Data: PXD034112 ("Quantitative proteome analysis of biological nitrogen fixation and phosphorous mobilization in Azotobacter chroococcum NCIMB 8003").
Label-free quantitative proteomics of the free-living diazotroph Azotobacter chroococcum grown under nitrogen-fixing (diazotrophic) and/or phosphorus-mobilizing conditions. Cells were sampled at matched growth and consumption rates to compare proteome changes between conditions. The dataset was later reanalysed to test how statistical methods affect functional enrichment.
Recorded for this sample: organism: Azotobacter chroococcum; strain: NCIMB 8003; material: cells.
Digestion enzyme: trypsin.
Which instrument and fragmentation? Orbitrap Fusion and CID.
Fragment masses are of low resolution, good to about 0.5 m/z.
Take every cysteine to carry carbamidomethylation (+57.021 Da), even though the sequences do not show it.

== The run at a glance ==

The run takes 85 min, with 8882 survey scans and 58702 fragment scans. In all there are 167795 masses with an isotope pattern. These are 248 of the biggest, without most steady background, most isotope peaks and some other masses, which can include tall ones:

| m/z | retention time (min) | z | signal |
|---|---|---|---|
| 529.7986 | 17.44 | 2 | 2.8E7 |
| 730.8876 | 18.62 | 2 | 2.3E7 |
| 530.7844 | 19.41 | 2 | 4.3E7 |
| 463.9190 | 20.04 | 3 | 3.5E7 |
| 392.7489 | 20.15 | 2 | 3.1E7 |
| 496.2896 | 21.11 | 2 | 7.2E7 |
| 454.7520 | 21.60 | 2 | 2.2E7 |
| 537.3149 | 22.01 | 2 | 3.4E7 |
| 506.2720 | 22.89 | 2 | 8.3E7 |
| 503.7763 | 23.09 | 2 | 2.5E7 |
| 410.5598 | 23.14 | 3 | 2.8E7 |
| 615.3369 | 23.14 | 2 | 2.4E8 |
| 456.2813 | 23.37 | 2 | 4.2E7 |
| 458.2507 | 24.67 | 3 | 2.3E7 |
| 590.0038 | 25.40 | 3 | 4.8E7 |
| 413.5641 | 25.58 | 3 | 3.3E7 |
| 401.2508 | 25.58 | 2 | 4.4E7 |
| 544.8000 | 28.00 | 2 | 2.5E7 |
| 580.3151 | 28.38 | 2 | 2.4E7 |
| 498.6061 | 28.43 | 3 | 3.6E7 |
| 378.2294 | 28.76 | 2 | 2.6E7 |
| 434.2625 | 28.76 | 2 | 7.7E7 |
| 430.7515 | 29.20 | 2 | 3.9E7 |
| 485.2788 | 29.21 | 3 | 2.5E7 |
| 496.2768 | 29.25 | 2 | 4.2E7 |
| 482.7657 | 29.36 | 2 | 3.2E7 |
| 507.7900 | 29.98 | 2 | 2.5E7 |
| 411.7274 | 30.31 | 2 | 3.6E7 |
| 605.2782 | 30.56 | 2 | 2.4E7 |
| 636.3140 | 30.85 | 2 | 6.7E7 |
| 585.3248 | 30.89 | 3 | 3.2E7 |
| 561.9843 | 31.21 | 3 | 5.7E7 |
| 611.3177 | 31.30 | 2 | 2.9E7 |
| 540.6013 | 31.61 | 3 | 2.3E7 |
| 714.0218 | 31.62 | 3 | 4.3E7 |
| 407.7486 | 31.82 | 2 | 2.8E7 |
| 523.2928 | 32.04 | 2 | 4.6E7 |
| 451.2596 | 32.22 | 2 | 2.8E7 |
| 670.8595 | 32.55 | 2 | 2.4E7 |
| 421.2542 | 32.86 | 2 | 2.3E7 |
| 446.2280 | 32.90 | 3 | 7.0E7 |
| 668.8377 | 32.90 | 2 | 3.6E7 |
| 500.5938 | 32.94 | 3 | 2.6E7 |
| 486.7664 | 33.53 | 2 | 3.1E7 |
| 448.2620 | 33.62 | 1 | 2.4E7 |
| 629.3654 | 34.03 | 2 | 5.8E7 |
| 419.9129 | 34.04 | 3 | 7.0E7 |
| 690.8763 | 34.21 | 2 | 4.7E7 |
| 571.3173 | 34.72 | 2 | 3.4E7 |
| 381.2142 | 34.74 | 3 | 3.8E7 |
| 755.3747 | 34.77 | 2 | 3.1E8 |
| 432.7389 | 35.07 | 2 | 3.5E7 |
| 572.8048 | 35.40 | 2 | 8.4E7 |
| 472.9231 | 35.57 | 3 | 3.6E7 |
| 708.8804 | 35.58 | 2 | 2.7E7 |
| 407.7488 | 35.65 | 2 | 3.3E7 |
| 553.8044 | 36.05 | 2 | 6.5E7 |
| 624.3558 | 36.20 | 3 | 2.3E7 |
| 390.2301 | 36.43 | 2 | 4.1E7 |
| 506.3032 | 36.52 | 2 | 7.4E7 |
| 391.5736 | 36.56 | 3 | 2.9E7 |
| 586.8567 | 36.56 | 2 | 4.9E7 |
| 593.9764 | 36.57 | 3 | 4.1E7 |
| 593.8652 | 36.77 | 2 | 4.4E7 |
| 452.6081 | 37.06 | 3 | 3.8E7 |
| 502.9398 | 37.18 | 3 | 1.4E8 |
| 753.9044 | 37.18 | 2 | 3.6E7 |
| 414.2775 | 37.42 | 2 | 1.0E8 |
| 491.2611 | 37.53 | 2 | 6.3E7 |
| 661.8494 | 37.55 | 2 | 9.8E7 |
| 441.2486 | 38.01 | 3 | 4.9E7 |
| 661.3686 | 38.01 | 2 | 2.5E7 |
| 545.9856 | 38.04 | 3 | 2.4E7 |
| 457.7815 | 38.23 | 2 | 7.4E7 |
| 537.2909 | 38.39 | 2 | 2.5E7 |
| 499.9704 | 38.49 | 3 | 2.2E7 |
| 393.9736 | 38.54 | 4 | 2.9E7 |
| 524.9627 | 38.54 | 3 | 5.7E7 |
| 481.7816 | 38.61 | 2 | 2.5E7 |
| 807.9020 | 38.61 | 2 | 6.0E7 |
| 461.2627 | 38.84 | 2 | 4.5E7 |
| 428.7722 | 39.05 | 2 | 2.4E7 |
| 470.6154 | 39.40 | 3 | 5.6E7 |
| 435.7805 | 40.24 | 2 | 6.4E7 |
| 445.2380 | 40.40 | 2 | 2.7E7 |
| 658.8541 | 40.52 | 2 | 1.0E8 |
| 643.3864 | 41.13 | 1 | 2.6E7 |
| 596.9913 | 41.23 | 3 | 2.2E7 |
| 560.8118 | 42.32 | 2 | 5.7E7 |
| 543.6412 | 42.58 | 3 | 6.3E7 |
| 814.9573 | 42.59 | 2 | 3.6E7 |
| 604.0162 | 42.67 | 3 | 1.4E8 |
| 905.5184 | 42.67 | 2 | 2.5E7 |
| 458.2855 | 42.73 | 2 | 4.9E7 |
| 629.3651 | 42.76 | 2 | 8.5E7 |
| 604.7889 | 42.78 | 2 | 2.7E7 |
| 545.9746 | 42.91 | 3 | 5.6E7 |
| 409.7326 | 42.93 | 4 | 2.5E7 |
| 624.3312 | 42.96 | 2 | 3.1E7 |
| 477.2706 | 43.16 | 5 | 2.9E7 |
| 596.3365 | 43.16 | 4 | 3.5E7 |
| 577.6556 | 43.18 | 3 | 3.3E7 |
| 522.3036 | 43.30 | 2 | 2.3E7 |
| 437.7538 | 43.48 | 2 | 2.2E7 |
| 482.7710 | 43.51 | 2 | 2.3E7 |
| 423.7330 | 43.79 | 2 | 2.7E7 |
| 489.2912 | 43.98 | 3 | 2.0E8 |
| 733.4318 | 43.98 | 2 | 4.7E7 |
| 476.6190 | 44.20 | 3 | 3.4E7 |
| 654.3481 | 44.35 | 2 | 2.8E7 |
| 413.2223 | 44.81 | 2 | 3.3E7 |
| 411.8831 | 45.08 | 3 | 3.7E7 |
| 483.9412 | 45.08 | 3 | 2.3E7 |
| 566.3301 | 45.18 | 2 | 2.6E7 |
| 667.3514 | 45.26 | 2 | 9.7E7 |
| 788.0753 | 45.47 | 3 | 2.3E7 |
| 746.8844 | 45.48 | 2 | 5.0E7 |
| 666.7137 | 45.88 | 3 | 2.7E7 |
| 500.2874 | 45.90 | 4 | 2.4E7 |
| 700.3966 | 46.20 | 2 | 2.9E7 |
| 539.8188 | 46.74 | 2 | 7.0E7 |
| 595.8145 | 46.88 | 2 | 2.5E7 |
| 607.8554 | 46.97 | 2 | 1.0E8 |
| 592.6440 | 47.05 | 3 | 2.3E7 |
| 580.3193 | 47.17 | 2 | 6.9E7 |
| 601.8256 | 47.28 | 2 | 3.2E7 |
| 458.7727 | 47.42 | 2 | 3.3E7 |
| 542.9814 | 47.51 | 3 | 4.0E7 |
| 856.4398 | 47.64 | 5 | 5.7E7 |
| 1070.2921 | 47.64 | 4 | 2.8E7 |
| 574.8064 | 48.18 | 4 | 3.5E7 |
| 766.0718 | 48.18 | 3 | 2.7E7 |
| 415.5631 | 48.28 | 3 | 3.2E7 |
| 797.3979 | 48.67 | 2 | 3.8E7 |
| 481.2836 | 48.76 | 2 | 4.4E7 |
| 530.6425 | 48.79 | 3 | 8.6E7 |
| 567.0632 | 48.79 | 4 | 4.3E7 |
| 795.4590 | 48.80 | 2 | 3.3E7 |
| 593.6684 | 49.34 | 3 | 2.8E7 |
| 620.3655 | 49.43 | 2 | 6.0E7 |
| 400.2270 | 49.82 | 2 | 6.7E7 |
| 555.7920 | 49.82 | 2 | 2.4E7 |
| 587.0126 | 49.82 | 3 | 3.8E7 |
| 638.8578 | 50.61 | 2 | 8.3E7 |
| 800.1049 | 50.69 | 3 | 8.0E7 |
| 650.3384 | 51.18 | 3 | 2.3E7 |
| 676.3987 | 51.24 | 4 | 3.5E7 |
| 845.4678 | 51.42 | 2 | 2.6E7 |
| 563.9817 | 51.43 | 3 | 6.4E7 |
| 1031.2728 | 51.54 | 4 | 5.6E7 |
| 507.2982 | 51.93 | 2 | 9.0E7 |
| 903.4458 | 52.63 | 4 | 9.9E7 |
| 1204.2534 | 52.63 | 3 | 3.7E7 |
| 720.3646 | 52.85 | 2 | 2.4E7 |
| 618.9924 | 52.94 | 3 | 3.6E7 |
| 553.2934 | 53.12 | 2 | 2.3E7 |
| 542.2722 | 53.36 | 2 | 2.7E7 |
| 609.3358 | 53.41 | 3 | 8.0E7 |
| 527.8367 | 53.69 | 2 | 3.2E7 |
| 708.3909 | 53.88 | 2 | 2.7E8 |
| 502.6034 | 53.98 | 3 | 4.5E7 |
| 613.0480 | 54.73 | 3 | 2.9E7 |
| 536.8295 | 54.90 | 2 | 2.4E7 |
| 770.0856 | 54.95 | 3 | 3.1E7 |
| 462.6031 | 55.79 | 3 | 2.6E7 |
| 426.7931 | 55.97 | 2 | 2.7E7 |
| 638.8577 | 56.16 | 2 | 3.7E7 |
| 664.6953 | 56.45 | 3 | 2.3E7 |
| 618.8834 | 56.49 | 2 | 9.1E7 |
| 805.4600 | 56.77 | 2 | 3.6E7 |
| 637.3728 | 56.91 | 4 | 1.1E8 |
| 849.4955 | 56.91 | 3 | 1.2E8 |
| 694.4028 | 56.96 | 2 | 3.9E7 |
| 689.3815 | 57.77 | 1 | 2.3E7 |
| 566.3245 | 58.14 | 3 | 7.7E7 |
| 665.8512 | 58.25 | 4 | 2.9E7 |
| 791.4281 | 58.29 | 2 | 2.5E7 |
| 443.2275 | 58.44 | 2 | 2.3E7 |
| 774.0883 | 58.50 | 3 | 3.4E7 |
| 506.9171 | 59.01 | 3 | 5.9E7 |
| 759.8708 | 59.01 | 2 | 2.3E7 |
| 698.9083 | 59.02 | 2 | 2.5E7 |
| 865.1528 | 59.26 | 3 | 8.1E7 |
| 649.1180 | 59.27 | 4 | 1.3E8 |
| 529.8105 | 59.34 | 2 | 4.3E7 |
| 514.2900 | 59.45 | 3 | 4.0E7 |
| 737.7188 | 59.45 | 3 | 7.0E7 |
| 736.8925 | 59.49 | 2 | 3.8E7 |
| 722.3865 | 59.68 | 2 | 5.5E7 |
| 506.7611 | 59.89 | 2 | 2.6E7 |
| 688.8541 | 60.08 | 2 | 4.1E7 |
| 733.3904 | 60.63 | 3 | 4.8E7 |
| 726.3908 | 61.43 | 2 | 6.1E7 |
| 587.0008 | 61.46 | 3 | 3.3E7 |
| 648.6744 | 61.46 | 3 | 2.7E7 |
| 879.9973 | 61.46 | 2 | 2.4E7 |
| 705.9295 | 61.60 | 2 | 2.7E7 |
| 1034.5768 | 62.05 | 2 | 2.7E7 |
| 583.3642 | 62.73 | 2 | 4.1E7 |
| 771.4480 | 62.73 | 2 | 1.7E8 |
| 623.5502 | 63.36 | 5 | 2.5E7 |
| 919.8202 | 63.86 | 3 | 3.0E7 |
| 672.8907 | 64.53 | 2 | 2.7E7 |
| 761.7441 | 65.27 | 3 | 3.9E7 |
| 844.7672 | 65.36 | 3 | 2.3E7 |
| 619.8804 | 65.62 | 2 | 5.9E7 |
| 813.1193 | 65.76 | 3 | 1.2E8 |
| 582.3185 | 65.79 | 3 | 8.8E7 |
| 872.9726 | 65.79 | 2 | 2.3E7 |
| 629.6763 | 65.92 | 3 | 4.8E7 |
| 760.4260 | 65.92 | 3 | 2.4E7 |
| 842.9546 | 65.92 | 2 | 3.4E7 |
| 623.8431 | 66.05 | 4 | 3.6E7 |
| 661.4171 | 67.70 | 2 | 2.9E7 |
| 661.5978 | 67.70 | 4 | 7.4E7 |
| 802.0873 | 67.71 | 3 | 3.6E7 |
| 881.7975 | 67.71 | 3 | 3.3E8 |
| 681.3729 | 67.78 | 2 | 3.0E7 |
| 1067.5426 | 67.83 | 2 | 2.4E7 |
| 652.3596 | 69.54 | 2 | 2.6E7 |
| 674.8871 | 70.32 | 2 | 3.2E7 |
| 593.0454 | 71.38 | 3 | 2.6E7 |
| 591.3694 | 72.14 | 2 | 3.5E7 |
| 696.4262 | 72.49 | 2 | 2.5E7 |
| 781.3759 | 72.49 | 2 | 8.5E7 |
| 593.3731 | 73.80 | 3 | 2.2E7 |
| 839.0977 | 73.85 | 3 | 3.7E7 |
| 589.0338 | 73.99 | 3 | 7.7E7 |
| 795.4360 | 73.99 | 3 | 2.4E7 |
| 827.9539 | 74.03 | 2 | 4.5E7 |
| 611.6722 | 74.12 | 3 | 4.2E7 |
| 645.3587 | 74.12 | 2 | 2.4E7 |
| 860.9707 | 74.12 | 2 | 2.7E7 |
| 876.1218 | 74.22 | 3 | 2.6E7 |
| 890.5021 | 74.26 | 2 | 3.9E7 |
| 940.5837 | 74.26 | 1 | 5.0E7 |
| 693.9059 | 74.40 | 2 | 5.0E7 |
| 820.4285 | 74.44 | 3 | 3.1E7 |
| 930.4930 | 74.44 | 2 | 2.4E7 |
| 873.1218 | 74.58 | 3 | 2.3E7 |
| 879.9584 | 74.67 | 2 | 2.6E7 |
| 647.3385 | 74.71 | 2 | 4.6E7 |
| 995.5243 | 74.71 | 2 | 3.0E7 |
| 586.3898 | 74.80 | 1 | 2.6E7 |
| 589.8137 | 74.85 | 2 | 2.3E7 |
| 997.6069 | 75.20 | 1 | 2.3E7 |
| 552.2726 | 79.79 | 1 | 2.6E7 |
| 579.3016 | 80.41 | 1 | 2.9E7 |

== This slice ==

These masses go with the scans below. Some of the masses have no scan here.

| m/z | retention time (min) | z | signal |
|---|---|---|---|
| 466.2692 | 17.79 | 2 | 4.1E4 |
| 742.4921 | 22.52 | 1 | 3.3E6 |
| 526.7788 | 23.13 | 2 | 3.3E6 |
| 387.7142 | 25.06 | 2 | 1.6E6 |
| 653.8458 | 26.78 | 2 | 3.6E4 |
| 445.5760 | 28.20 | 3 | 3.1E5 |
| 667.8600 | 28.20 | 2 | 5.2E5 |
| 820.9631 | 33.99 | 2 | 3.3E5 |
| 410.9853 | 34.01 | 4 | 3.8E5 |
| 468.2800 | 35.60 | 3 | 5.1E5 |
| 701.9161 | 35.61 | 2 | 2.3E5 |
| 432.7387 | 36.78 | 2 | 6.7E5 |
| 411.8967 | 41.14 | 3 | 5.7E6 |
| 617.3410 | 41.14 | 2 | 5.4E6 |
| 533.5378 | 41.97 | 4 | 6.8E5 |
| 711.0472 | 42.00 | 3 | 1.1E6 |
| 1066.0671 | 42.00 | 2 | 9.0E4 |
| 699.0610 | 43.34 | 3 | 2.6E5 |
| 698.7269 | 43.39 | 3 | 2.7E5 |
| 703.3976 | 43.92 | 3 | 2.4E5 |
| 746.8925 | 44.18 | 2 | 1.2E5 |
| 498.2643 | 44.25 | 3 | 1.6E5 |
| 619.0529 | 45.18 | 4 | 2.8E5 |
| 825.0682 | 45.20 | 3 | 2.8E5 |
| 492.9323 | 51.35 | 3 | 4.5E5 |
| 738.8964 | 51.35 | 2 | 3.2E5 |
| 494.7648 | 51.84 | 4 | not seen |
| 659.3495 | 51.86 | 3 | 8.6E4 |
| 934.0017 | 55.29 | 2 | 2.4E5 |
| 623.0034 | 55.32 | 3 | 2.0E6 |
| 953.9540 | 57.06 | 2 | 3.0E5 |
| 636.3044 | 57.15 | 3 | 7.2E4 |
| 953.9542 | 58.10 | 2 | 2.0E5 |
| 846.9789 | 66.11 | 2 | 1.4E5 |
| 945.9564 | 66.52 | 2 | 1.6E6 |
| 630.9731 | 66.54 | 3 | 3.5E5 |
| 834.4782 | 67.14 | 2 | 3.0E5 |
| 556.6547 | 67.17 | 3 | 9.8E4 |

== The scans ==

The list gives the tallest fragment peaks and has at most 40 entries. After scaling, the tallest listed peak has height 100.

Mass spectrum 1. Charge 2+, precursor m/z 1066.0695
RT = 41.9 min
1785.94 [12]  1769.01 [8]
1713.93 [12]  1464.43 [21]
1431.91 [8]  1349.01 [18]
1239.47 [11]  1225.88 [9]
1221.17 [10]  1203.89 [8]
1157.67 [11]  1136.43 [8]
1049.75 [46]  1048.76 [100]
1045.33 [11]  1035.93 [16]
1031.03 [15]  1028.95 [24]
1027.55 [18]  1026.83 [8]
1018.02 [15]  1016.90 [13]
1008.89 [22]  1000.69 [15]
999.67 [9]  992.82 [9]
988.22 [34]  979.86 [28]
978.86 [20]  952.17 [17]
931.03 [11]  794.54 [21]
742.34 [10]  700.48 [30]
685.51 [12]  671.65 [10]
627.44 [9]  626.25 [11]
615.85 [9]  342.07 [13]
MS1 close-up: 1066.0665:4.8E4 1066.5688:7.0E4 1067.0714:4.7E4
Sequences that fit:
#1 RANAVRDVLVNEYGVEGNR, fairly confident, 90%
Annotation: b(3) 342.07, y(7) 794.54, y(18)++ 988.22, y(10) 1136.43, b(16)-NH3 1769.01, b(16) 1785.94

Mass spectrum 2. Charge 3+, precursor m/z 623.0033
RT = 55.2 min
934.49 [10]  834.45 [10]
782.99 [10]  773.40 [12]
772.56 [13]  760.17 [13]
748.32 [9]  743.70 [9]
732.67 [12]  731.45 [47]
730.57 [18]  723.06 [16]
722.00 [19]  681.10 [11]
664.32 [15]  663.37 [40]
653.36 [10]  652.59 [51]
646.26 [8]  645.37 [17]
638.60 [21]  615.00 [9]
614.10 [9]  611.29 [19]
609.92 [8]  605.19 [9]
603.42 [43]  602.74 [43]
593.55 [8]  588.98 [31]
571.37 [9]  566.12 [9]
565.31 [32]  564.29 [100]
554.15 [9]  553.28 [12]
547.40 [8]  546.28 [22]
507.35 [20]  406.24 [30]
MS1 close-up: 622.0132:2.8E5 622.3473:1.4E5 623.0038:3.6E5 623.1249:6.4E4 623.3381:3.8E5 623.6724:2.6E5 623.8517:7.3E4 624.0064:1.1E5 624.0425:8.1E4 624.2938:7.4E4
Sequences that fit:
#1 AKGFPVAYVGDVVGTGSSR, confident, 99%
Annotation: y(4) 406.24, y(5) 507.35, y(6)-H2O 546.28, y(6)-H2O isotope 547.40, b(11)++ 553.28, y(6) 564.29, y(6) isotope 565.31, b(12)++ 602.74, y(7)-H2O 645.37, b(13)++ 652.59, y(7) 663.37, y(7) isotope 664.32, b(14)++ 681.10, b(15)++ 731.45, b(16)++ 760.17, b(8) or y(17)++ 834.45, y(10) 934.49

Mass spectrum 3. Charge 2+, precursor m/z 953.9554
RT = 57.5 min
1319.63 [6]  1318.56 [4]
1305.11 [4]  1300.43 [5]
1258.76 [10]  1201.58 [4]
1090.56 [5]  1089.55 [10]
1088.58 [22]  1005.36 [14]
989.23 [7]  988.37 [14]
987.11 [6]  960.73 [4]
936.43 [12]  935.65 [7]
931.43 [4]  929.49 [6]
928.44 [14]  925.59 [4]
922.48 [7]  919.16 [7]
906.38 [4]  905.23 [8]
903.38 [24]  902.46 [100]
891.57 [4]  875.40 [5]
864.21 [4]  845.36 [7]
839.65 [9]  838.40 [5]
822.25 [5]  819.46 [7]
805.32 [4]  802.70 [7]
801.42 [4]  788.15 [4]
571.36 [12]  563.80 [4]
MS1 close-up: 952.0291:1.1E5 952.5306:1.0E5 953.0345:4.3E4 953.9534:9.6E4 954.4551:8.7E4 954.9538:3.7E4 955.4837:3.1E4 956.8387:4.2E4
Sequences that fit:
#1 AYDNGQGLWPSM[+15.9949]PVAER, fairly confident, 90%
Annotation: y(5) 571.36, b(8)-H2O 801.42, y(7) 805.32, b(8) 819.46, y(8) 902.46, y(8) isotope 903.38, b(9)-NH3 988.37, b(9)-NH3 isotope 989.23, b(9) 1005.36, y(9) 1088.58, y(9) isotope 1089.55, y(10) 1201.58, y(11) 1258.76, b(12)-H2O 1318.56, b(12)-NH3 1319.63

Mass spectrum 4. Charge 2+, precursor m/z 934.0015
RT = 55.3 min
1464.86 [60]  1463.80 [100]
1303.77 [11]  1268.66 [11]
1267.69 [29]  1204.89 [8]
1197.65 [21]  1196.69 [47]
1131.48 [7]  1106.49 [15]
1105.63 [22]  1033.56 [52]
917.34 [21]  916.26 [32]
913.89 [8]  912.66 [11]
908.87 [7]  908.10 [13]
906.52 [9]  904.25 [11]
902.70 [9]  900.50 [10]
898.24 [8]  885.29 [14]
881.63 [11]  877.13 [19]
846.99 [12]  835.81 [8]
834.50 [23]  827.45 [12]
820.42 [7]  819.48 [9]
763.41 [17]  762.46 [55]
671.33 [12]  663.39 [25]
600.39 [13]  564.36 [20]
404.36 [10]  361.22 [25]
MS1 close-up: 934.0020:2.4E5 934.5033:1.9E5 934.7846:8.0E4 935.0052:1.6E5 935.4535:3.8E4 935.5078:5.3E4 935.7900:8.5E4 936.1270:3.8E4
Sequences that fit:
#1 AKGFPVAYVGDVVGTGSSR, confident, 99%
Annotation: b(4) 404.36, y(6) 564.36, b(6) 600.39, y(7) 663.39, b(7) 671.33, y(8) 762.46, y(8) isotope 763.41, b(8) 834.50, b(18)++ 846.99, y(11) 1033.56, b(11) 1105.63, b(11) isotope 1106.49, y(12) 1196.69, y(12) isotope 1197.65, y(13) 1267.69, y(13) isotope 1268.66, b(13) 1303.77, y(15) 1463.80, y(15) isotope 1464.86

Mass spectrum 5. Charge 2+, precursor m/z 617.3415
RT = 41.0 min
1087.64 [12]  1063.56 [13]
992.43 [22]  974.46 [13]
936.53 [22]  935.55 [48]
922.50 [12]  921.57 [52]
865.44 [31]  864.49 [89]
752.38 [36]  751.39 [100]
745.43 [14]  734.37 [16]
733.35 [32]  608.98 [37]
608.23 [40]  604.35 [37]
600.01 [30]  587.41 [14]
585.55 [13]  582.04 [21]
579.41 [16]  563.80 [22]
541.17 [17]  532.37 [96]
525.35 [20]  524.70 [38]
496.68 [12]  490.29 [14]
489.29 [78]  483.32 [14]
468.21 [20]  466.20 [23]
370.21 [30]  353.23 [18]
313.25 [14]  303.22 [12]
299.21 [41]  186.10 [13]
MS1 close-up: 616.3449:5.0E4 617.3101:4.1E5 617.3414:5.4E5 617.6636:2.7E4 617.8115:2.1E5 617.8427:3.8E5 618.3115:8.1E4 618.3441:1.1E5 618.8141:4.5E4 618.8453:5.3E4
Sequences that fit:
#1 ANLALFDGERK, confident, 99%
Annotation: b(2) 186.10, b(3) 299.21, y(2) 303.22, b(4)-NH3 353.23, b(4) 370.21, y(8)++ 468.21, b(5) 483.32, y(4) 489.29, y(4) isotope 490.29, y(9)++ 524.70, y(10)++ 582.04, y(5)-NH3 587.41, y(5) 604.35, p-H2O++ 608.23, b(7) 745.43, y(6) 751.39, y(6) isotope 752.38, y(7) 864.49, y(7) isotope 865.44, y(8) 935.55, y(8) isotope 936.53, b(10) 1087.64

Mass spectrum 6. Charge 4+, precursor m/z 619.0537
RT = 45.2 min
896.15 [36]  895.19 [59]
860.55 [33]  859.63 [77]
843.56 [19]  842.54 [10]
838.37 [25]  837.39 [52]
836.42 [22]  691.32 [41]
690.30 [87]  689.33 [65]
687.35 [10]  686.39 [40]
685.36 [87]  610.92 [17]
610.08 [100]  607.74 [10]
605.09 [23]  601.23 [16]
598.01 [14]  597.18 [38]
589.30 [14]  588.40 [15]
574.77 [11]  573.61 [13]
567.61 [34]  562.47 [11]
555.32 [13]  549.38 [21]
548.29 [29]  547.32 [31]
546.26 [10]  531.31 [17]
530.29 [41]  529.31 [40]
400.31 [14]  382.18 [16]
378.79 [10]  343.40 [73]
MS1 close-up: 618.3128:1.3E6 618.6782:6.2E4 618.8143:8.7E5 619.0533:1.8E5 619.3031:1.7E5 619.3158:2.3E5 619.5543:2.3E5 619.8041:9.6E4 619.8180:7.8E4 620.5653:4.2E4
Sequences that fit:
#1 NFYMNKDFRDEVSAAPNQQAK, fairly confident, 90%
Annotation: y(6)++ 343.40, y(7)++ 378.79, b(14)+++ 573.61, y(5) 588.40, b(15)+++ 597.18, y(6) 685.36, y(6) isotope 686.39, b(14)++ 859.63, b(15)++ 895.19

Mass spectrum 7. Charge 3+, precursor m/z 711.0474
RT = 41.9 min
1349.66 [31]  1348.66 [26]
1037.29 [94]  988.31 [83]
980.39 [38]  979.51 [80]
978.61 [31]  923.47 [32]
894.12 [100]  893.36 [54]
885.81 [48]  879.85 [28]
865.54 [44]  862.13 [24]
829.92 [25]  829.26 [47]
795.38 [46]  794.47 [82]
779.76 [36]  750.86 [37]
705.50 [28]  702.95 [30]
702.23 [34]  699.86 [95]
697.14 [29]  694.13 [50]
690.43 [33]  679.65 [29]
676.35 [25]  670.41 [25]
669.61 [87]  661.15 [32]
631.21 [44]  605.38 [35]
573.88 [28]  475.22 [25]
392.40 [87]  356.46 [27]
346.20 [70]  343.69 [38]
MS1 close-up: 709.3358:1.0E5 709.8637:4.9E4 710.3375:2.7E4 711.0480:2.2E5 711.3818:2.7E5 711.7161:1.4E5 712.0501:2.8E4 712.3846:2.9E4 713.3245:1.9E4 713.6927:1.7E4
Sequences that fit:
#1 RANAVRDVLVNEYGVEGNR, confident, 99%
Annotation: y(3) 346.20, b(7)++ 392.40, y(4) 475.22, y(15)+++ 573.88, y(6) 631.21, b(12)++ 669.61, b(13)++ 750.86, b(14)++ 779.76, y(7) 794.47, y(7) isotope 795.38, b(15)++ 829.26, b(16)++ 893.36, y(8) 923.47, y(18)++ 988.31, y(9) 1037.29, y(12) 1348.66

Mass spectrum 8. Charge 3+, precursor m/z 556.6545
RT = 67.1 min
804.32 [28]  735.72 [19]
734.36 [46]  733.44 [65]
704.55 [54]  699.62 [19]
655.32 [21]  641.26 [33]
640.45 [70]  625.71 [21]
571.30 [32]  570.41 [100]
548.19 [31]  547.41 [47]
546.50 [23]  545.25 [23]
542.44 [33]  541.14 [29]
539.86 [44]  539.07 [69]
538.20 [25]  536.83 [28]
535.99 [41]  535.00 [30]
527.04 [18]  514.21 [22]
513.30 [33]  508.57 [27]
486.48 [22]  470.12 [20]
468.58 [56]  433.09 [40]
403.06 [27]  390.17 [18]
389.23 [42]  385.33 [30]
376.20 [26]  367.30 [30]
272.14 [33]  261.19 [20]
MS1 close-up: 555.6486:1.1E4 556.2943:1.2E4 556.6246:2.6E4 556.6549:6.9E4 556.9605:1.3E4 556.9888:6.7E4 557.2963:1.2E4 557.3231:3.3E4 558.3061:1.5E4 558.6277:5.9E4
Sequences that fit:
#1 LFQPPAPIAYGQLPR, confident, 99%
Annotation: b(2) 261.19, y(2) 272.14, b(7)++ 376.20, y(3) 385.33, b(3) 389.23, y(7)++ 403.06, b(8)++ 433.09, b(9)++ 468.58, y(4) 513.30, y(5) 570.41, y(5) isotope 571.30, y(12)++ 640.45, y(13)++ 704.55, y(6) 733.44, y(7) 804.32

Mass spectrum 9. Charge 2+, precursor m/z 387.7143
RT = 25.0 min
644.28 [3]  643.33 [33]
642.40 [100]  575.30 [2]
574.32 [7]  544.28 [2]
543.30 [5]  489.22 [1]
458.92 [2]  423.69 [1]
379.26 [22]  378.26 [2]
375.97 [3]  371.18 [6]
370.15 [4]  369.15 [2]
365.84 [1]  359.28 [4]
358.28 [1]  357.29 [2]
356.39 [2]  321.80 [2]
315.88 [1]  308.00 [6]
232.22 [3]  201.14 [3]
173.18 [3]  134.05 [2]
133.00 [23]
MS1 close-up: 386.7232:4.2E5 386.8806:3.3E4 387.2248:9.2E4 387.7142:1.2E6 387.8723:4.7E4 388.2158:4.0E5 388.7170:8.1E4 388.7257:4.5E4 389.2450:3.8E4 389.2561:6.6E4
Sequences that fit:
#1 SLRDAVN, tentative, 60%
#2 none of these, tentative, 40%
Annotation: y(1) 133.00, a(2) 173.18, b(2) 201.14, y(2) 232.22, b(3) 357.29, b(5) 543.30, b(5) isotope 544.28, y(5) 574.32, y(5) isotope 575.30, b(6) 642.40, b(6) isotope 643.33

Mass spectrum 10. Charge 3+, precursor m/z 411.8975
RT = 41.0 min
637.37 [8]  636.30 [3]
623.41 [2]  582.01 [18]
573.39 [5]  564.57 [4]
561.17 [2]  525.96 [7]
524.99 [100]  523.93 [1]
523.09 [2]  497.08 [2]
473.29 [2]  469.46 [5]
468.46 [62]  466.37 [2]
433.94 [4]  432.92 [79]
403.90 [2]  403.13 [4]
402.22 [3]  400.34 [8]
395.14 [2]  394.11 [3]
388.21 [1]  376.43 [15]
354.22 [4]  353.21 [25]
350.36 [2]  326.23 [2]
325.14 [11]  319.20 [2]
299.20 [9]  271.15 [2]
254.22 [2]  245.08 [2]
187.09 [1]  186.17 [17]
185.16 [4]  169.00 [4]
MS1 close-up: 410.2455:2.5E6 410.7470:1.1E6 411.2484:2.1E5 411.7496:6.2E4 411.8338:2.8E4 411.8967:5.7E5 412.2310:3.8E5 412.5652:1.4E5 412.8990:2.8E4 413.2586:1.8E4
The same neutral mass as scan 5, in a different charge state and at about the same time. Recurring here: that scan's b(2), b(3), y(8)++, y(9)++ and y(10)++.
Sequences that fit:
#1 ANLALFDGERK, confident, 99%
Annotation: b(2)-NH3 169.00, b(2) 186.17, b(3) 299.20, b(4)-NH3 353.21, b(4)-NH3 isotope 354.22, y(6)++ 376.43, y(7)++ 432.92, y(8)++ 468.46, y(9)++ 524.99, y(10)++ 582.01

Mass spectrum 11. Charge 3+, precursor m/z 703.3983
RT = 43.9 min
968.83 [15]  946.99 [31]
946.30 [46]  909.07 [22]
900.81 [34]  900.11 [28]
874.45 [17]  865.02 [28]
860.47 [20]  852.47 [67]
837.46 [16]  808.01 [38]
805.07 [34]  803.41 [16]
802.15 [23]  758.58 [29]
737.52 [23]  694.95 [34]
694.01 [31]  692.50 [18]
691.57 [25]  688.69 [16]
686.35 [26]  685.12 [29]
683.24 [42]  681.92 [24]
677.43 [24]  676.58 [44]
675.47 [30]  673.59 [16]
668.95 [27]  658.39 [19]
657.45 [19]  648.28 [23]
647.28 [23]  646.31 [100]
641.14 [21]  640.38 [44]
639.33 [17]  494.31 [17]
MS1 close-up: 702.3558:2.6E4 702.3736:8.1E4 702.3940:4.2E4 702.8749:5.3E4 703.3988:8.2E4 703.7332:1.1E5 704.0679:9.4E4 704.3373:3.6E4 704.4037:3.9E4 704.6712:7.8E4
Sequences that fit: unidentified

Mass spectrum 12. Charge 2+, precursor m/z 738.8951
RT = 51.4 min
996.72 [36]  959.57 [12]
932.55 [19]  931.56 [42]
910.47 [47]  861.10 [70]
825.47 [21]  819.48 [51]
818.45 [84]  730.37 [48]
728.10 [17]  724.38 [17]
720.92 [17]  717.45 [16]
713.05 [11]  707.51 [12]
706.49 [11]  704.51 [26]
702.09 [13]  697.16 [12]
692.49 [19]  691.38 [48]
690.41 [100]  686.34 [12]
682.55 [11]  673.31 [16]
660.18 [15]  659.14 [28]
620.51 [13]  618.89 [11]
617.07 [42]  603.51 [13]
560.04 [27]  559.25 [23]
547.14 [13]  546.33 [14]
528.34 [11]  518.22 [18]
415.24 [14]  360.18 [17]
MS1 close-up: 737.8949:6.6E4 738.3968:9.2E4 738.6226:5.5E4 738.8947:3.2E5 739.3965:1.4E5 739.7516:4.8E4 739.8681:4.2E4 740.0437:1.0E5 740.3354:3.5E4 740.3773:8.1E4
Sequences that fit:
#1 MLDWLKSNTAAAR, confident, 99%
Annotation: b(3) 360.18, a(4) 518.22, b(4) 546.33, y(11)++ 617.07, y(7)-NH3 or y(12)++ 673.31, y(7) 690.41, y(7) isotope 691.38, p-H2O++ 730.37, y(8) 818.45, y(8) isotope 819.48, y(9) 931.56, y(9) isotope 932.55

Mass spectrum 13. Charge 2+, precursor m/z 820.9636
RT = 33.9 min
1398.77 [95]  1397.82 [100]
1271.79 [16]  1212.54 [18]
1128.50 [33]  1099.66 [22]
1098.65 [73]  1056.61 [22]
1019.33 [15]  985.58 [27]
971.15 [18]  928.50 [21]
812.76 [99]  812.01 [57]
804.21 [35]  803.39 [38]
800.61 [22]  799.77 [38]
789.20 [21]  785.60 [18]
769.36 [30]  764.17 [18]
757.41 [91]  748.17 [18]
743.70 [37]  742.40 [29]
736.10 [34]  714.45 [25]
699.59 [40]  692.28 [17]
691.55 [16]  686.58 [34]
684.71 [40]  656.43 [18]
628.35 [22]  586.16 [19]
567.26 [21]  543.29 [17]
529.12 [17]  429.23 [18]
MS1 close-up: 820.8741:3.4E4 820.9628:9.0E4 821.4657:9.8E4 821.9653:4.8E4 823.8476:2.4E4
Sequences that fit:
#1 GIVTGDLGVDREGKPK, confident, 99%
Annotation: y(4) 429.23, b(6) 543.29, a(7) 628.35, b(7) 656.43, y(13)++ 686.58, b(14)++ 699.59, y(6) 714.45, y(14)++ 736.10, b(15)++ 748.17, p-H2O++ 812.01, y(8) 928.50, y(9) 985.58, y(10) 1098.65, y(10) isotope 1099.66, b(12) 1212.54, b(14) 1397.82, b(14) isotope 1398.77

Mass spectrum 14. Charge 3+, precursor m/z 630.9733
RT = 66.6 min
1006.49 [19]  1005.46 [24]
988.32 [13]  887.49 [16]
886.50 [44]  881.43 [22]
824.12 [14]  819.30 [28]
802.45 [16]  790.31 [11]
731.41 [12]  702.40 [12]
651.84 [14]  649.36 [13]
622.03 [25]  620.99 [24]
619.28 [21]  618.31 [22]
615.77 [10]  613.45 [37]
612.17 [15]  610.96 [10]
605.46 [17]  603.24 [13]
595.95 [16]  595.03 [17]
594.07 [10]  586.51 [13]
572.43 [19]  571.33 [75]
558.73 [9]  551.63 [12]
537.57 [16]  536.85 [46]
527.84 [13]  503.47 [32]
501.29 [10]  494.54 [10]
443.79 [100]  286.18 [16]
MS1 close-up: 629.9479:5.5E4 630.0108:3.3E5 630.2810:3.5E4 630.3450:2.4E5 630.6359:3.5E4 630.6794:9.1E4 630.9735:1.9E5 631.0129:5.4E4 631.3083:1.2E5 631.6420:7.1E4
Compared with scan 3, the neutral mass is about 16.00 Da lighter. The peaks in common include that scan's b(8), b(9) and y(5). Shifted by that mass: scan 3's y(8) to 886.50.
Sequences that fit:
#1 AYDNGQGLWPSMPVAER, fairly confident, 90%
Annotation: y(2)-H2O or y(5)++ 286.18, y(8)++ 443.79, b(9)++ 503.47, y(9)++ 536.85, b(10)++ 551.63, y(5) 571.33, y(5) isotope 572.43, b(11)-H2O++ 586.51, y(11)++ 622.03, b(6) 649.36, b(12)-H2O++ 651.84, y(6) 702.40, b(8) 819.30, y(8) 886.50, y(8) isotope 887.49, b(9) 1005.46, b(9) isotope 1006.49

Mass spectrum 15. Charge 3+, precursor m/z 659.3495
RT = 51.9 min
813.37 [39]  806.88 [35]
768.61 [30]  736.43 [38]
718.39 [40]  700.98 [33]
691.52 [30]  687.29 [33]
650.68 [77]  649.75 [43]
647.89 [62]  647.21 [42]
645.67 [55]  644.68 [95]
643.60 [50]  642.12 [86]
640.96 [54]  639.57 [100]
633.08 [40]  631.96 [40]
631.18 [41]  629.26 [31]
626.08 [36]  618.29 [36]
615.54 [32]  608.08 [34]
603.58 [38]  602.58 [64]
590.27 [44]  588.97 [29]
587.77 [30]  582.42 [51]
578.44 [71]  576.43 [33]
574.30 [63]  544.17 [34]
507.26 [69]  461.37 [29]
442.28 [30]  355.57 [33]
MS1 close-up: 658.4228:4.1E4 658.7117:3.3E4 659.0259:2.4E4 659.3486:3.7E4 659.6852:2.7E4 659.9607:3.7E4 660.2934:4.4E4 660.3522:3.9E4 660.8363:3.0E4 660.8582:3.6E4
Sequences that fit:
#1 HNDRWLVELNQEAVPR, fairly confident, 90%
Annotation: y(4) 442.28, b(7)++ 461.37, b(9)++ 582.42, b(10)++ 639.57, y(7) 813.37

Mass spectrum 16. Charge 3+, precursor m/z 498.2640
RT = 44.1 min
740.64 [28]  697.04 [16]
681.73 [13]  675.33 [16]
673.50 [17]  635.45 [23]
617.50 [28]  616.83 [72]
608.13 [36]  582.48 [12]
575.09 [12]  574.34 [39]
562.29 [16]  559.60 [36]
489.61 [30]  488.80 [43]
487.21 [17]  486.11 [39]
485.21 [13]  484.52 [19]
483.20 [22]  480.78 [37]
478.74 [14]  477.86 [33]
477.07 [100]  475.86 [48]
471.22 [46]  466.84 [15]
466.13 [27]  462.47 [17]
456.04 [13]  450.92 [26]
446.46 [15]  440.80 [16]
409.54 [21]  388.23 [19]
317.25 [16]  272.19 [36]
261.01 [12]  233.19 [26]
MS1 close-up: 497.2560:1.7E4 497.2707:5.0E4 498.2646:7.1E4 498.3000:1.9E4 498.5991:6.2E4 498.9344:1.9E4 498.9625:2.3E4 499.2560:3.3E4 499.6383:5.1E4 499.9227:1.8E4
Sequences that fit:
#1 M[+15.9949]LDWLKSNTAAAR, confident, 99%
Annotation: a(2) 233.19, b(2) 261.01, y(3) 317.25, y(4) 388.23, y(9)++ 466.13, y(10)++ 559.60, b(4) 562.29, y(11)++ 616.83, y(12)++ 673.50, b(5) 675.33

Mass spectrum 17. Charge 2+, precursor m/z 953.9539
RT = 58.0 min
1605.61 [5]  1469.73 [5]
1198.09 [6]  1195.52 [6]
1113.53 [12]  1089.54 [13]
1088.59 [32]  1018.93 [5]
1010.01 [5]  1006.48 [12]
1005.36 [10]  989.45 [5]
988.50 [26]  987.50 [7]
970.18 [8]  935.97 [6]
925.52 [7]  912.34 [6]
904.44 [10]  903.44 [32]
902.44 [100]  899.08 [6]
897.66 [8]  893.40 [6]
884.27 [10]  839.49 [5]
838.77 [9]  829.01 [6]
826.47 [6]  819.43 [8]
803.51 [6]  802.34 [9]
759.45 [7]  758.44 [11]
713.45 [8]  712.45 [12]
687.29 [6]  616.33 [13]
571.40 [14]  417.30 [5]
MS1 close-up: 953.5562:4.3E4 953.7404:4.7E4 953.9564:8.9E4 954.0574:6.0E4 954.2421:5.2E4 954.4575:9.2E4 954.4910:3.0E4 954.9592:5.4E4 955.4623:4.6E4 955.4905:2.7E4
Same precursor as scan 3. The peaks in common include scan 3's b(8), b(9), y(5), y(8) and y(9).
Sequences that fit:
#1 AYDNGQGLWPSM[+15.9949]PVAER, tentative, 60%
#2 none of these, tentative, 40%
Annotation: y(5) 571.40, b(8)-NH3 802.34, b(8) 819.43, y(8) 902.44, y(8) isotope 903.44, b(9)-H2O 987.50, b(9)-NH3 988.50, b(9)-NH3 isotope 989.45, b(9) 1005.36, y(9) 1088.59, y(9) isotope 1089.54

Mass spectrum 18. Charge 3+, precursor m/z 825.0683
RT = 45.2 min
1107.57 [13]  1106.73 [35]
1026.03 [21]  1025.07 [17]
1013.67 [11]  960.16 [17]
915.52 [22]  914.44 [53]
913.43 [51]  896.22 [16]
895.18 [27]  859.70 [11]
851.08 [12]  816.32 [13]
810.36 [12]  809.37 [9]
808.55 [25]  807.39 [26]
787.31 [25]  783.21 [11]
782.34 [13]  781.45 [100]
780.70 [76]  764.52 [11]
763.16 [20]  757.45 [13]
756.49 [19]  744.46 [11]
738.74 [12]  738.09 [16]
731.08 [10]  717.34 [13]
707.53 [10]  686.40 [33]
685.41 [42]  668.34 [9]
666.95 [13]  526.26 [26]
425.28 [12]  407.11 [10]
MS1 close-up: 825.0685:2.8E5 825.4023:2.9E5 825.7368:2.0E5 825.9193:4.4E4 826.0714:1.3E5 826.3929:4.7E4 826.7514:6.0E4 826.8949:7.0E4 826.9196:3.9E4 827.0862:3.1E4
The same neutral mass as scan 6, at another charge and at about the same time. Shared peaks include that scan's b(14)++, b(15)++ and y(6).
Sequences that fit:
#1 NFYMNKDFRDEVSAAPNQQAK, fairly confident, 90%
Annotation: b(3)-H2O 407.11, b(3) 425.28, y(6)-NH3 668.34, y(6) 685.41, y(13)++ 707.53, b(11)++ 731.08, y(7) 756.49, b(12)++ or y(14)++ 780.70, y(20)+++ 787.31, y(8)-NH3 810.36, b(14)++ 859.70, b(15)++ 895.18, b(7) 913.43, y(9) 914.44, y(9) isotope 915.52, y(10) 1013.67, y(18)++ 1025.07, y(19)++ 1106.73

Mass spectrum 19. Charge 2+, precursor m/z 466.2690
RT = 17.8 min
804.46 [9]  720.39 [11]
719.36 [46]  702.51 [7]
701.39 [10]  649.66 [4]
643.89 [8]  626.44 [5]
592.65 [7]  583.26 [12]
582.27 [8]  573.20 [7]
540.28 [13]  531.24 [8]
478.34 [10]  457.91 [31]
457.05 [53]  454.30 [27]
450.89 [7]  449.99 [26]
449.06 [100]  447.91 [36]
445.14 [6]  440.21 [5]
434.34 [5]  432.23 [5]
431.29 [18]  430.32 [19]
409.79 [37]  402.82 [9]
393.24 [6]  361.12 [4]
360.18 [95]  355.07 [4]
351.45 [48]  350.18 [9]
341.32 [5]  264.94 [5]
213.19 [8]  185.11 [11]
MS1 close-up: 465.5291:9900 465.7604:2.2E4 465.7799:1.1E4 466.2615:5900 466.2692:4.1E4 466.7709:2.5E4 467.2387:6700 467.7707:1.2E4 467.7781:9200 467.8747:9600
Sequences that fit:
#1 IVHKFCK, leaning, 80%
#2 none of these, doubtful, 20%
Annotation: a(2) 185.11, b(2) 213.19, b(3) 350.18, y(5)++ 360.18, b(6)++ 393.24, y(6)++ 409.79, y(3) 454.30, p-H2O++ 457.05, b(4) 478.34, y(4) 582.27, y(5)-H2O 701.39, y(5) 719.36, y(5) isotope 720.39

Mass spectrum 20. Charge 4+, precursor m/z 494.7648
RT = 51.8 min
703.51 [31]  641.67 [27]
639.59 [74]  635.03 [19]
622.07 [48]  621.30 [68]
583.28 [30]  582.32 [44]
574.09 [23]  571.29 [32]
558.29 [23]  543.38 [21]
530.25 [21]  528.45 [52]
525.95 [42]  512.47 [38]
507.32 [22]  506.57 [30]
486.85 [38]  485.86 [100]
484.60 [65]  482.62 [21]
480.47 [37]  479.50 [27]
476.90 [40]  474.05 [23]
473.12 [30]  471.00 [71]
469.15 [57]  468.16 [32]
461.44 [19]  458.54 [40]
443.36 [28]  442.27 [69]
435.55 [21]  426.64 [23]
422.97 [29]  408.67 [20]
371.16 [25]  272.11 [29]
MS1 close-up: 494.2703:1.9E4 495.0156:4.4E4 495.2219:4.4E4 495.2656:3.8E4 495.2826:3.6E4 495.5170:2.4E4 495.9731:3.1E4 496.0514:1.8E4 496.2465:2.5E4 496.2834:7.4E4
The same neutral mass as scan 15, at another charge and at about the same time. Shared peaks include that scan's b(7)++, b(9)++, b(10)++ and y(4).
Sequences that fit:
#1 HNDRWLVELNQEAVPR, confident, 99%
Annotation: y(2) 272.11, y(3) 371.16, y(4) 442.27, y(4) isotope 443.36, b(7)++ 461.44, b(12)+++ 512.47, b(8)++ 525.95, y(9)++ 528.45, y(5) 571.29, b(9)++ 582.32, b(10)++ 639.59, b(11)++ 703.51

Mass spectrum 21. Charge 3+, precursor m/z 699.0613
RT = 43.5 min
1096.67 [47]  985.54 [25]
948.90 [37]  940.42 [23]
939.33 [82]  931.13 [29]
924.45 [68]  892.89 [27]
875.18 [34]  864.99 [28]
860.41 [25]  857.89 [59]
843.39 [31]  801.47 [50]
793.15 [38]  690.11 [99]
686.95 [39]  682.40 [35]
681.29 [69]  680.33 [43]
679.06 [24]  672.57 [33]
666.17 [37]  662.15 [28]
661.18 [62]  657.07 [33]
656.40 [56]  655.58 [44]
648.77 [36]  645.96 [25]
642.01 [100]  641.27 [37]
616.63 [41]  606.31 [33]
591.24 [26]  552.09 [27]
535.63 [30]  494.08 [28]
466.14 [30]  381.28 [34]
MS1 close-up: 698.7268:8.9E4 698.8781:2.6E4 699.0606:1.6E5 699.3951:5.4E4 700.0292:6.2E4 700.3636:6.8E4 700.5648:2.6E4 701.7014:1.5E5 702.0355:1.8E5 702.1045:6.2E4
Sequences that fit:
#1 ATHAIVAELKSLAKPCADAK as its M+1 isotope, fairly confident, 90%
Annotation: b(4) 381.28, a(5) 466.14, b(5) 494.08, b(11)-H2O++ 552.09, y(6) 661.18, y(6) isotope 662.15, b(8) 793.15, y(16)++ 857.89, y(8) 860.41, y(17)++ 892.89, b(18)++ 939.33

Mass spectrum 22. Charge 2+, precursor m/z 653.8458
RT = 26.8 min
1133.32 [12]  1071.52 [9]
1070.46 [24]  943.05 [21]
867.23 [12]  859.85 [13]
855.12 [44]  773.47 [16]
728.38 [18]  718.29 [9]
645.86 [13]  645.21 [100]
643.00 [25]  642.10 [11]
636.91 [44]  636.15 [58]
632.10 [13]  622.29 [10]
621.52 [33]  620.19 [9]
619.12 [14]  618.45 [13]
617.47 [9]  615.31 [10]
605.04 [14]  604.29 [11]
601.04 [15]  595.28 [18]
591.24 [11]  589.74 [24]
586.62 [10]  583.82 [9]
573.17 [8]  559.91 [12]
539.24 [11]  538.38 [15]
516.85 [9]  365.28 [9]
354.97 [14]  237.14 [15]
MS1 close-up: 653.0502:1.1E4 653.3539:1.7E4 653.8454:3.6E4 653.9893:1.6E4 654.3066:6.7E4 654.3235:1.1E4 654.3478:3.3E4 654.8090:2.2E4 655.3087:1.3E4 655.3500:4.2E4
Sequences that fit:
#1 VHQTLTEHWR, tentative, 50%
#2 none of these, tentative, 50%
Annotation: b(2) 237.14, b(3) 365.28, y(9)++ 604.29, p-H2O++ 645.21, y(5) 728.38, y(8) 1070.46, y(8) isotope 1071.52

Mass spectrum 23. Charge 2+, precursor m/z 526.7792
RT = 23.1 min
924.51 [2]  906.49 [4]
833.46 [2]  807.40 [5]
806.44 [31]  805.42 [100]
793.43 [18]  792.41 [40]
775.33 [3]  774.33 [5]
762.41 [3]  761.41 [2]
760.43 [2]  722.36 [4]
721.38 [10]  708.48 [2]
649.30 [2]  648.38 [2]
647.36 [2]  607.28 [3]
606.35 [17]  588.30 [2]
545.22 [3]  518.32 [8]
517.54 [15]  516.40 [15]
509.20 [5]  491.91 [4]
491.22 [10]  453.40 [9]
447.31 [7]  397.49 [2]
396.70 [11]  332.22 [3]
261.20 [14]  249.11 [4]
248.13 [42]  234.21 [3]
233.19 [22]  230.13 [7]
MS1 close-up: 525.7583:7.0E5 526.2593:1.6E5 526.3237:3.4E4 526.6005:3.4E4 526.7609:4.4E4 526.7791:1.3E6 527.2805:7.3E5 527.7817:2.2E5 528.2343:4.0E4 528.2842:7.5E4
Sequences that fit:
#1 FLADSRDTK, confident, 99%
Annotation: y(2)-H2O 230.13, a(2) 233.19, y(2) 248.13, b(2) 261.20, b(3) 332.22, y(7)++ 396.70, b(4) 447.31, y(8)++ 453.40, b(5)-H2O 516.40, y(5)-H2O 588.30, y(5) 606.35, y(5) isotope 607.28, y(6) 721.38, y(6) isotope 722.36, y(7)-H2O 774.33, y(7) 792.41, y(7) isotope 793.43, b(7) 805.42, b(7) isotope 806.44, b(8) 906.49

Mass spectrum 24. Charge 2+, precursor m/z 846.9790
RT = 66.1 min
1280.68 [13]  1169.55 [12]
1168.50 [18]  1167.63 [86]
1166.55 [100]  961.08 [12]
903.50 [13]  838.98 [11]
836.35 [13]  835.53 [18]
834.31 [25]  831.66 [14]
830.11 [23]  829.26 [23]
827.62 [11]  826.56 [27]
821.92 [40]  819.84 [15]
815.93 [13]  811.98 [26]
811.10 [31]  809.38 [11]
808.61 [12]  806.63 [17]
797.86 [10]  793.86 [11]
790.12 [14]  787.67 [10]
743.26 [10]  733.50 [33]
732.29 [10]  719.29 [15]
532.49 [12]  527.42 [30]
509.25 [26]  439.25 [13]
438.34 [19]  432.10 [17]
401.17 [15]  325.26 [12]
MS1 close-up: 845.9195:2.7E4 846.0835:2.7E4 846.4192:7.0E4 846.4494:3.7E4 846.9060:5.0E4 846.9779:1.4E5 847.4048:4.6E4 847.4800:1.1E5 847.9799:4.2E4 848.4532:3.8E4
Sequences that fit:
#1 ASLAALPAQLEQVEPR, tentative, 60%
#2 none of these, tentative, 40%
Annotation: b(4)-H2O 325.26, y(3) 401.17, b(6)-H2O 509.25, b(6) 527.42, y(10) 1166.55, y(10) isotope 1167.63

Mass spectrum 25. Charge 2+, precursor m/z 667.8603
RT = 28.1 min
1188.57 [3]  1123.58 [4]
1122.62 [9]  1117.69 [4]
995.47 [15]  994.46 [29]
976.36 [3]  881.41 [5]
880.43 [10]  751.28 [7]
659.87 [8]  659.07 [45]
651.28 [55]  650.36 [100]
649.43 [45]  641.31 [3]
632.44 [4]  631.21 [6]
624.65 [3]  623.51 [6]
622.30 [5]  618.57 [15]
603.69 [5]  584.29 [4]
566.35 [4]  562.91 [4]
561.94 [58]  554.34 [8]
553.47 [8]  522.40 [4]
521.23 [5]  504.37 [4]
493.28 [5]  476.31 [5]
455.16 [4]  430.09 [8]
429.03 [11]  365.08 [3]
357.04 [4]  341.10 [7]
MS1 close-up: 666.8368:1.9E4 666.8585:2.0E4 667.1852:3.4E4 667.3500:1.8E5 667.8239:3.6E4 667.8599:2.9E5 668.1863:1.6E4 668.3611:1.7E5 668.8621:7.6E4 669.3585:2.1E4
Sequences that fit:
#1 VLKNEEEQFAK, confident, 99%
Annotation: y(3) 365.08, b(4) 455.16, y(4)-NH3 476.31, y(4) 493.28, y(9)++ 561.94, b(5)-H2O 566.35, b(5) 584.29, y(10)++ 618.57, y(5) 622.30, p-H2O++ 659.07, y(6) 751.28, y(7) 880.43, y(7) isotope 881.41, y(8)-H2O 976.36, y(8) 994.46, y(8) isotope 995.47, b(9) 1117.69, y(9) 1122.62, y(9) isotope 1123.58, b(10) 1188.57

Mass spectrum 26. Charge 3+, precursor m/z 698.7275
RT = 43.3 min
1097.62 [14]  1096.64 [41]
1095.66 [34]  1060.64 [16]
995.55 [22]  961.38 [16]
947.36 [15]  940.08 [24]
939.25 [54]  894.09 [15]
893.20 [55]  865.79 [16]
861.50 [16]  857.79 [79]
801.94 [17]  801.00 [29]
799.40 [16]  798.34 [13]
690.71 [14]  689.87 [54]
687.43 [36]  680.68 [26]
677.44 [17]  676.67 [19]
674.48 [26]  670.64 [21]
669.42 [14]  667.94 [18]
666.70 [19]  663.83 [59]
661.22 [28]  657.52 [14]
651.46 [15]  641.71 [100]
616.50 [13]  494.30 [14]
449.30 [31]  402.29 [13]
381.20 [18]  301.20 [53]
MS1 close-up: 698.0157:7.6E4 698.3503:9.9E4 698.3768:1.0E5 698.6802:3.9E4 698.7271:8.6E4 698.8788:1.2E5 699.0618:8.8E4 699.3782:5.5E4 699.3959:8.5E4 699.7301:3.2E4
Sequences that fit:
#1 ATHAIVAELKSLAKPCADAK, fairly confident, 90%
Annotation: b(4) 381.20, b(5) 494.30, y(18)+++ 641.71, y(12)++ 651.46, y(6) 661.22, y(15)++ 801.00, y(16)++ 857.79, y(17)++ 893.20, b(18)++ 939.25, y(18)++ 961.38, y(10) 1060.64

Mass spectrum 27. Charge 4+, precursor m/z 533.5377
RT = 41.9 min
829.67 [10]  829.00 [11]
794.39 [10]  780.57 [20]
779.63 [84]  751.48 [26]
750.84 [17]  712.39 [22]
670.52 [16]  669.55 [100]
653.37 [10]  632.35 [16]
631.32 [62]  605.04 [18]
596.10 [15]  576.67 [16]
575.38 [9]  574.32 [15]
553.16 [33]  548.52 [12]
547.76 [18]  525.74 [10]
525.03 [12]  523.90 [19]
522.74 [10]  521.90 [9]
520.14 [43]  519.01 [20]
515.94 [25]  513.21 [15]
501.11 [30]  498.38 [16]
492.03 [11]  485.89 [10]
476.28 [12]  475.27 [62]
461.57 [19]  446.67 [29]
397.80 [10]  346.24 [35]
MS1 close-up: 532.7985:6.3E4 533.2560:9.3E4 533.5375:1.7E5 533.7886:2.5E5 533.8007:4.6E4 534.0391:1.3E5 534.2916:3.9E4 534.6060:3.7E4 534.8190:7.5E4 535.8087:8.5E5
The same neutral mass as scan 7, at another charge and at about the same time. Recurring here: scan 7's b(12)++, b(13)++, b(14)++, b(15)++, y(3), y(4), y(6) and y(7).
Sequences that fit:
#1 RANAVRDVLVNEYGVEGNR, confident, 99%
Annotation: y(3) 346.24, y(4) 475.27, y(4) isotope 476.28, b(9)++ 498.38, b(13)+++ 501.11, b(14)+++ 520.14, b(10)++ 547.76, b(15)+++ 553.16, y(5) 574.32, b(11)++ 605.04, y(6) 631.32, y(6) isotope 632.35, b(12)++ 669.55, b(13)++ 750.84, b(14)++ 779.63, y(7) 794.39, b(15)++ 829.00

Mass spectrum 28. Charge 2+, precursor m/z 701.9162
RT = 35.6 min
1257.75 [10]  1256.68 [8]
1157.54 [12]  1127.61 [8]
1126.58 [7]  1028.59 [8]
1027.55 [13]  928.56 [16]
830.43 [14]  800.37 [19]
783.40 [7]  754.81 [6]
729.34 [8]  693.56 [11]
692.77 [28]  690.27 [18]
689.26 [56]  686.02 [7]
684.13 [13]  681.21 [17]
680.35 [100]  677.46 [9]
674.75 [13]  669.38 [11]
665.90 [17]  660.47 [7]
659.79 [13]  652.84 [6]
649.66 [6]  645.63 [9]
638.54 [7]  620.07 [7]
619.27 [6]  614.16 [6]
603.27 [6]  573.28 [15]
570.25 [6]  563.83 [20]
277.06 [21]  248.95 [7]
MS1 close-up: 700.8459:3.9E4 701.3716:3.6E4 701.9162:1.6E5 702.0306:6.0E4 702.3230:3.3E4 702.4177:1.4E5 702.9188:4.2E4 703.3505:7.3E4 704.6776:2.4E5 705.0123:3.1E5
Sequences that fit:
#1 LYVVQARPETVK, confident, 99%
Annotation: b(2) 277.06, y(10)++ 563.83, y(5) 573.28, b(5) 603.27, y(11)++ 645.63, p-H2O++ 692.77, y(6) 729.34, y(7)-NH3 783.40, y(7) 800.37, b(7) 830.43, y(8) 928.56, y(9) 1027.55, y(9) isotope 1028.59, y(10) 1126.58, b(10) 1157.54, b(11) 1256.68

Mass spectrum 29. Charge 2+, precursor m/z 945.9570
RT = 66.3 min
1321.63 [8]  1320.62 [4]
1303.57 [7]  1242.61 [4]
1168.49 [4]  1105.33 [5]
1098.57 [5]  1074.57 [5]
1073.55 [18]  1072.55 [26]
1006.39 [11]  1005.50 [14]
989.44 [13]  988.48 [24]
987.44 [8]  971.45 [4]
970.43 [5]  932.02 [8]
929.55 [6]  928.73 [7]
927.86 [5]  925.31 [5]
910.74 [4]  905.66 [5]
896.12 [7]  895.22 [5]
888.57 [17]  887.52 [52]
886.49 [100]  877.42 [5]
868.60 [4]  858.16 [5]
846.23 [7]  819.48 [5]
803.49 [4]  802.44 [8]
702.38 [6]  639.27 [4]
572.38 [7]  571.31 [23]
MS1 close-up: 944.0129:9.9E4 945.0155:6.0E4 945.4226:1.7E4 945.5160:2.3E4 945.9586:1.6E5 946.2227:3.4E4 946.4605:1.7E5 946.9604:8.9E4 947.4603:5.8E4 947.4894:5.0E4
The same neutral mass as scan 14, in a different charge state and at about the same time. Recurring here: scan 14's b(8), b(9), y(5), y(6) and y(8).
Sequences that fit:
#1 AYDNGQGLWPSMPVAER, fairly confident, 90%
Annotation: y(5) 571.31, y(5) isotope 572.38, y(6) 702.38, b(8)-NH3 802.44, b(8)-NH3 isotope 803.49, b(8) 819.48, y(8) 886.49, y(8) isotope 887.52, b(9)-H2O 987.44, b(9)-NH3 988.48, b(9)-NH3 isotope 989.44, b(9) 1005.50, b(9) isotope 1006.39, y(9) 1072.55, y(9) isotope 1073.55, y(11) 1242.61, b(12)-NH3 1303.57, b(12) 1320.62

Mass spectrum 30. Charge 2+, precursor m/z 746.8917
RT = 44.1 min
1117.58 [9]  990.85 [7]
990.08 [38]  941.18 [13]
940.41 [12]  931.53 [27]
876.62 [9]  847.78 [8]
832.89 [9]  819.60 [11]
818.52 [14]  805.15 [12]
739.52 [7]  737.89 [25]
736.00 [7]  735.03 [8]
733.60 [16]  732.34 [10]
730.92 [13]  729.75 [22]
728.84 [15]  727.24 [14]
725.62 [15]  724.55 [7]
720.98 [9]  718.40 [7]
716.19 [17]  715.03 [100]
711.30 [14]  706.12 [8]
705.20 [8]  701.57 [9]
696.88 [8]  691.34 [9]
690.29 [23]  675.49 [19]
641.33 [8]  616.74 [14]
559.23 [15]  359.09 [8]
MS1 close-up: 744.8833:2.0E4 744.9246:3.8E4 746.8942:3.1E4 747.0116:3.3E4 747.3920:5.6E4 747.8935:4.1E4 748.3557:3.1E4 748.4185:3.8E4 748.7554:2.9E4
Same neutral mass as scan 16, at another charge and at about the same time. Recurring here: scan 16's b(5), y(10)++ and y(11)++.
Sequences that fit:
#1 M[+15.9949]LDWLKSNTAAAR, fairly confident, 90%
Annotation: b(3)-NH3 359.09, y(10)++ 559.23, y(11)++ 616.74, b(5) 675.49, y(7) 690.29, y(7) isotope 691.34, p-H2O++ 737.89, y(8) 818.52, y(9) 931.53, y(10) 1117.58

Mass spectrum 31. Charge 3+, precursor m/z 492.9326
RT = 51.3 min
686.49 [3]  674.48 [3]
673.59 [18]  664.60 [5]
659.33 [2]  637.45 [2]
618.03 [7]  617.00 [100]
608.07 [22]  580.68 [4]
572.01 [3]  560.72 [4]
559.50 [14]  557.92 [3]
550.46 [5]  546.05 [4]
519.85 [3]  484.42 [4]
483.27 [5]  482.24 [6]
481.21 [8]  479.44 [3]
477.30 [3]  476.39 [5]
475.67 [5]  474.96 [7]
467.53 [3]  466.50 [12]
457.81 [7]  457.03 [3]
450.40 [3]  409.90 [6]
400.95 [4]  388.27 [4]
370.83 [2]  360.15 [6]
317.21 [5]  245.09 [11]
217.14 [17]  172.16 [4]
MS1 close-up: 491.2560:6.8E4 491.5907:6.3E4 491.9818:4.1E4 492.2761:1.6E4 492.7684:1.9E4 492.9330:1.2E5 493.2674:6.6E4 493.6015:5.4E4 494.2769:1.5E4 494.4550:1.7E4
Against scan 30, the neutral mass is about 15.99 Da lighter. The peaks in common include that scan's y(10)++ and y(11)++. Moved by the same mass: that scan's b(5) to 659.33.
Sequences that fit:
#1 MLDWLKSNTAAAR, confident, 99%
Annotation: a(2) 217.14, b(2) 245.09, y(3) 317.21, b(3) 360.15, y(4) 388.27, y(8)++ 409.90, y(9)++ 466.50, y(10)++ 559.50, y(11)++ 617.00, b(5) 659.33, y(12)++ 673.59

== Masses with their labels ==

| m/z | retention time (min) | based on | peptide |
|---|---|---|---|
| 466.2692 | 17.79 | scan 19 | IVHKFCK (uncertain) |
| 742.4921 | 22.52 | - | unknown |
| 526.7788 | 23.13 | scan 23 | FLADSRDTK |
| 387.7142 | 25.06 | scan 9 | SLRDAVN (uncertain) |
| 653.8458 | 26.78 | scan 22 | VHQTLTEHWR (uncertain) |
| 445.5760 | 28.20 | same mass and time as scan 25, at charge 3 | VLKNEEEQFAK |
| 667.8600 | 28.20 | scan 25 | VLKNEEEQFAK |
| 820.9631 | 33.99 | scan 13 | GIVTGDLGVDREGKPK |
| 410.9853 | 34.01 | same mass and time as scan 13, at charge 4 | GIVTGDLGVDREGKPK |
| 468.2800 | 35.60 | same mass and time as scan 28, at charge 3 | LYVVQARPETVK |
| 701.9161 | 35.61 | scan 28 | LYVVQARPETVK |
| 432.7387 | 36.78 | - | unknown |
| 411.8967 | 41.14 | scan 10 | ANLALFDGERK |
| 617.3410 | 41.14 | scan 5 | ANLALFDGERK |
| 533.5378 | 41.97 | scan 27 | RANAVRDVLVNEYGVEGNR |
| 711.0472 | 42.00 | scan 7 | RANAVRDVLVNEYGVEGNR |
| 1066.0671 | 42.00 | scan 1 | RANAVRDVLVNEYGVEGNR |
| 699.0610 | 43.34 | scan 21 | ATHAIVAELKSLAKPCADAK as its M+1 isotope |
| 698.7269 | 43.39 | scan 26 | ATHAIVAELKSLAKPCADAK |
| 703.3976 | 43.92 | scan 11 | unknown |
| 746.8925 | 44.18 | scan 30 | M[+15.9949]LDWLKSNTAAAR |
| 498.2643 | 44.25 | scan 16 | M[+15.9949]LDWLKSNTAAAR |
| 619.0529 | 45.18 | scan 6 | NFYMNKDFRDEVSAAPNQQAK |
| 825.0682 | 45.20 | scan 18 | NFYMNKDFRDEVSAAPNQQAK |
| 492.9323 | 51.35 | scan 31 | MLDWLKSNTAAAR |
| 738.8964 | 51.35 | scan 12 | MLDWLKSNTAAAR |
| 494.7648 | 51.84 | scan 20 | HNDRWLVELNQEAVPR |
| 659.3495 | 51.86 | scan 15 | HNDRWLVELNQEAVPR |
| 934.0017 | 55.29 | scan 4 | AKGFPVAYVGDVVGTGSSR |
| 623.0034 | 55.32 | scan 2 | AKGFPVAYVGDVVGTGSSR |
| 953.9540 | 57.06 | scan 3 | AYDNGQGLWPSM[+15.9949]PVAER |
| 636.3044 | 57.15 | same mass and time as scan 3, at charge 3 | AYDNGQGLWPSM[+15.9949]PVAER |
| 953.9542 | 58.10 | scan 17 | AYDNGQGLWPSM[+15.9949]PVAER (uncertain) |
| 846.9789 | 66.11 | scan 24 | ASLAALPAQLEQVEPR (uncertain) |
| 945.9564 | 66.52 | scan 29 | AYDNGQGLWPSMPVAER |
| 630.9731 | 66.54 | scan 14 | AYDNGQGLWPSMPVAER |
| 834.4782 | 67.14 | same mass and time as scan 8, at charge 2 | LFQPPAPIAYGQLPR |
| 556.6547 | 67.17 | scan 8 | LFQPPAPIAYGQLPR |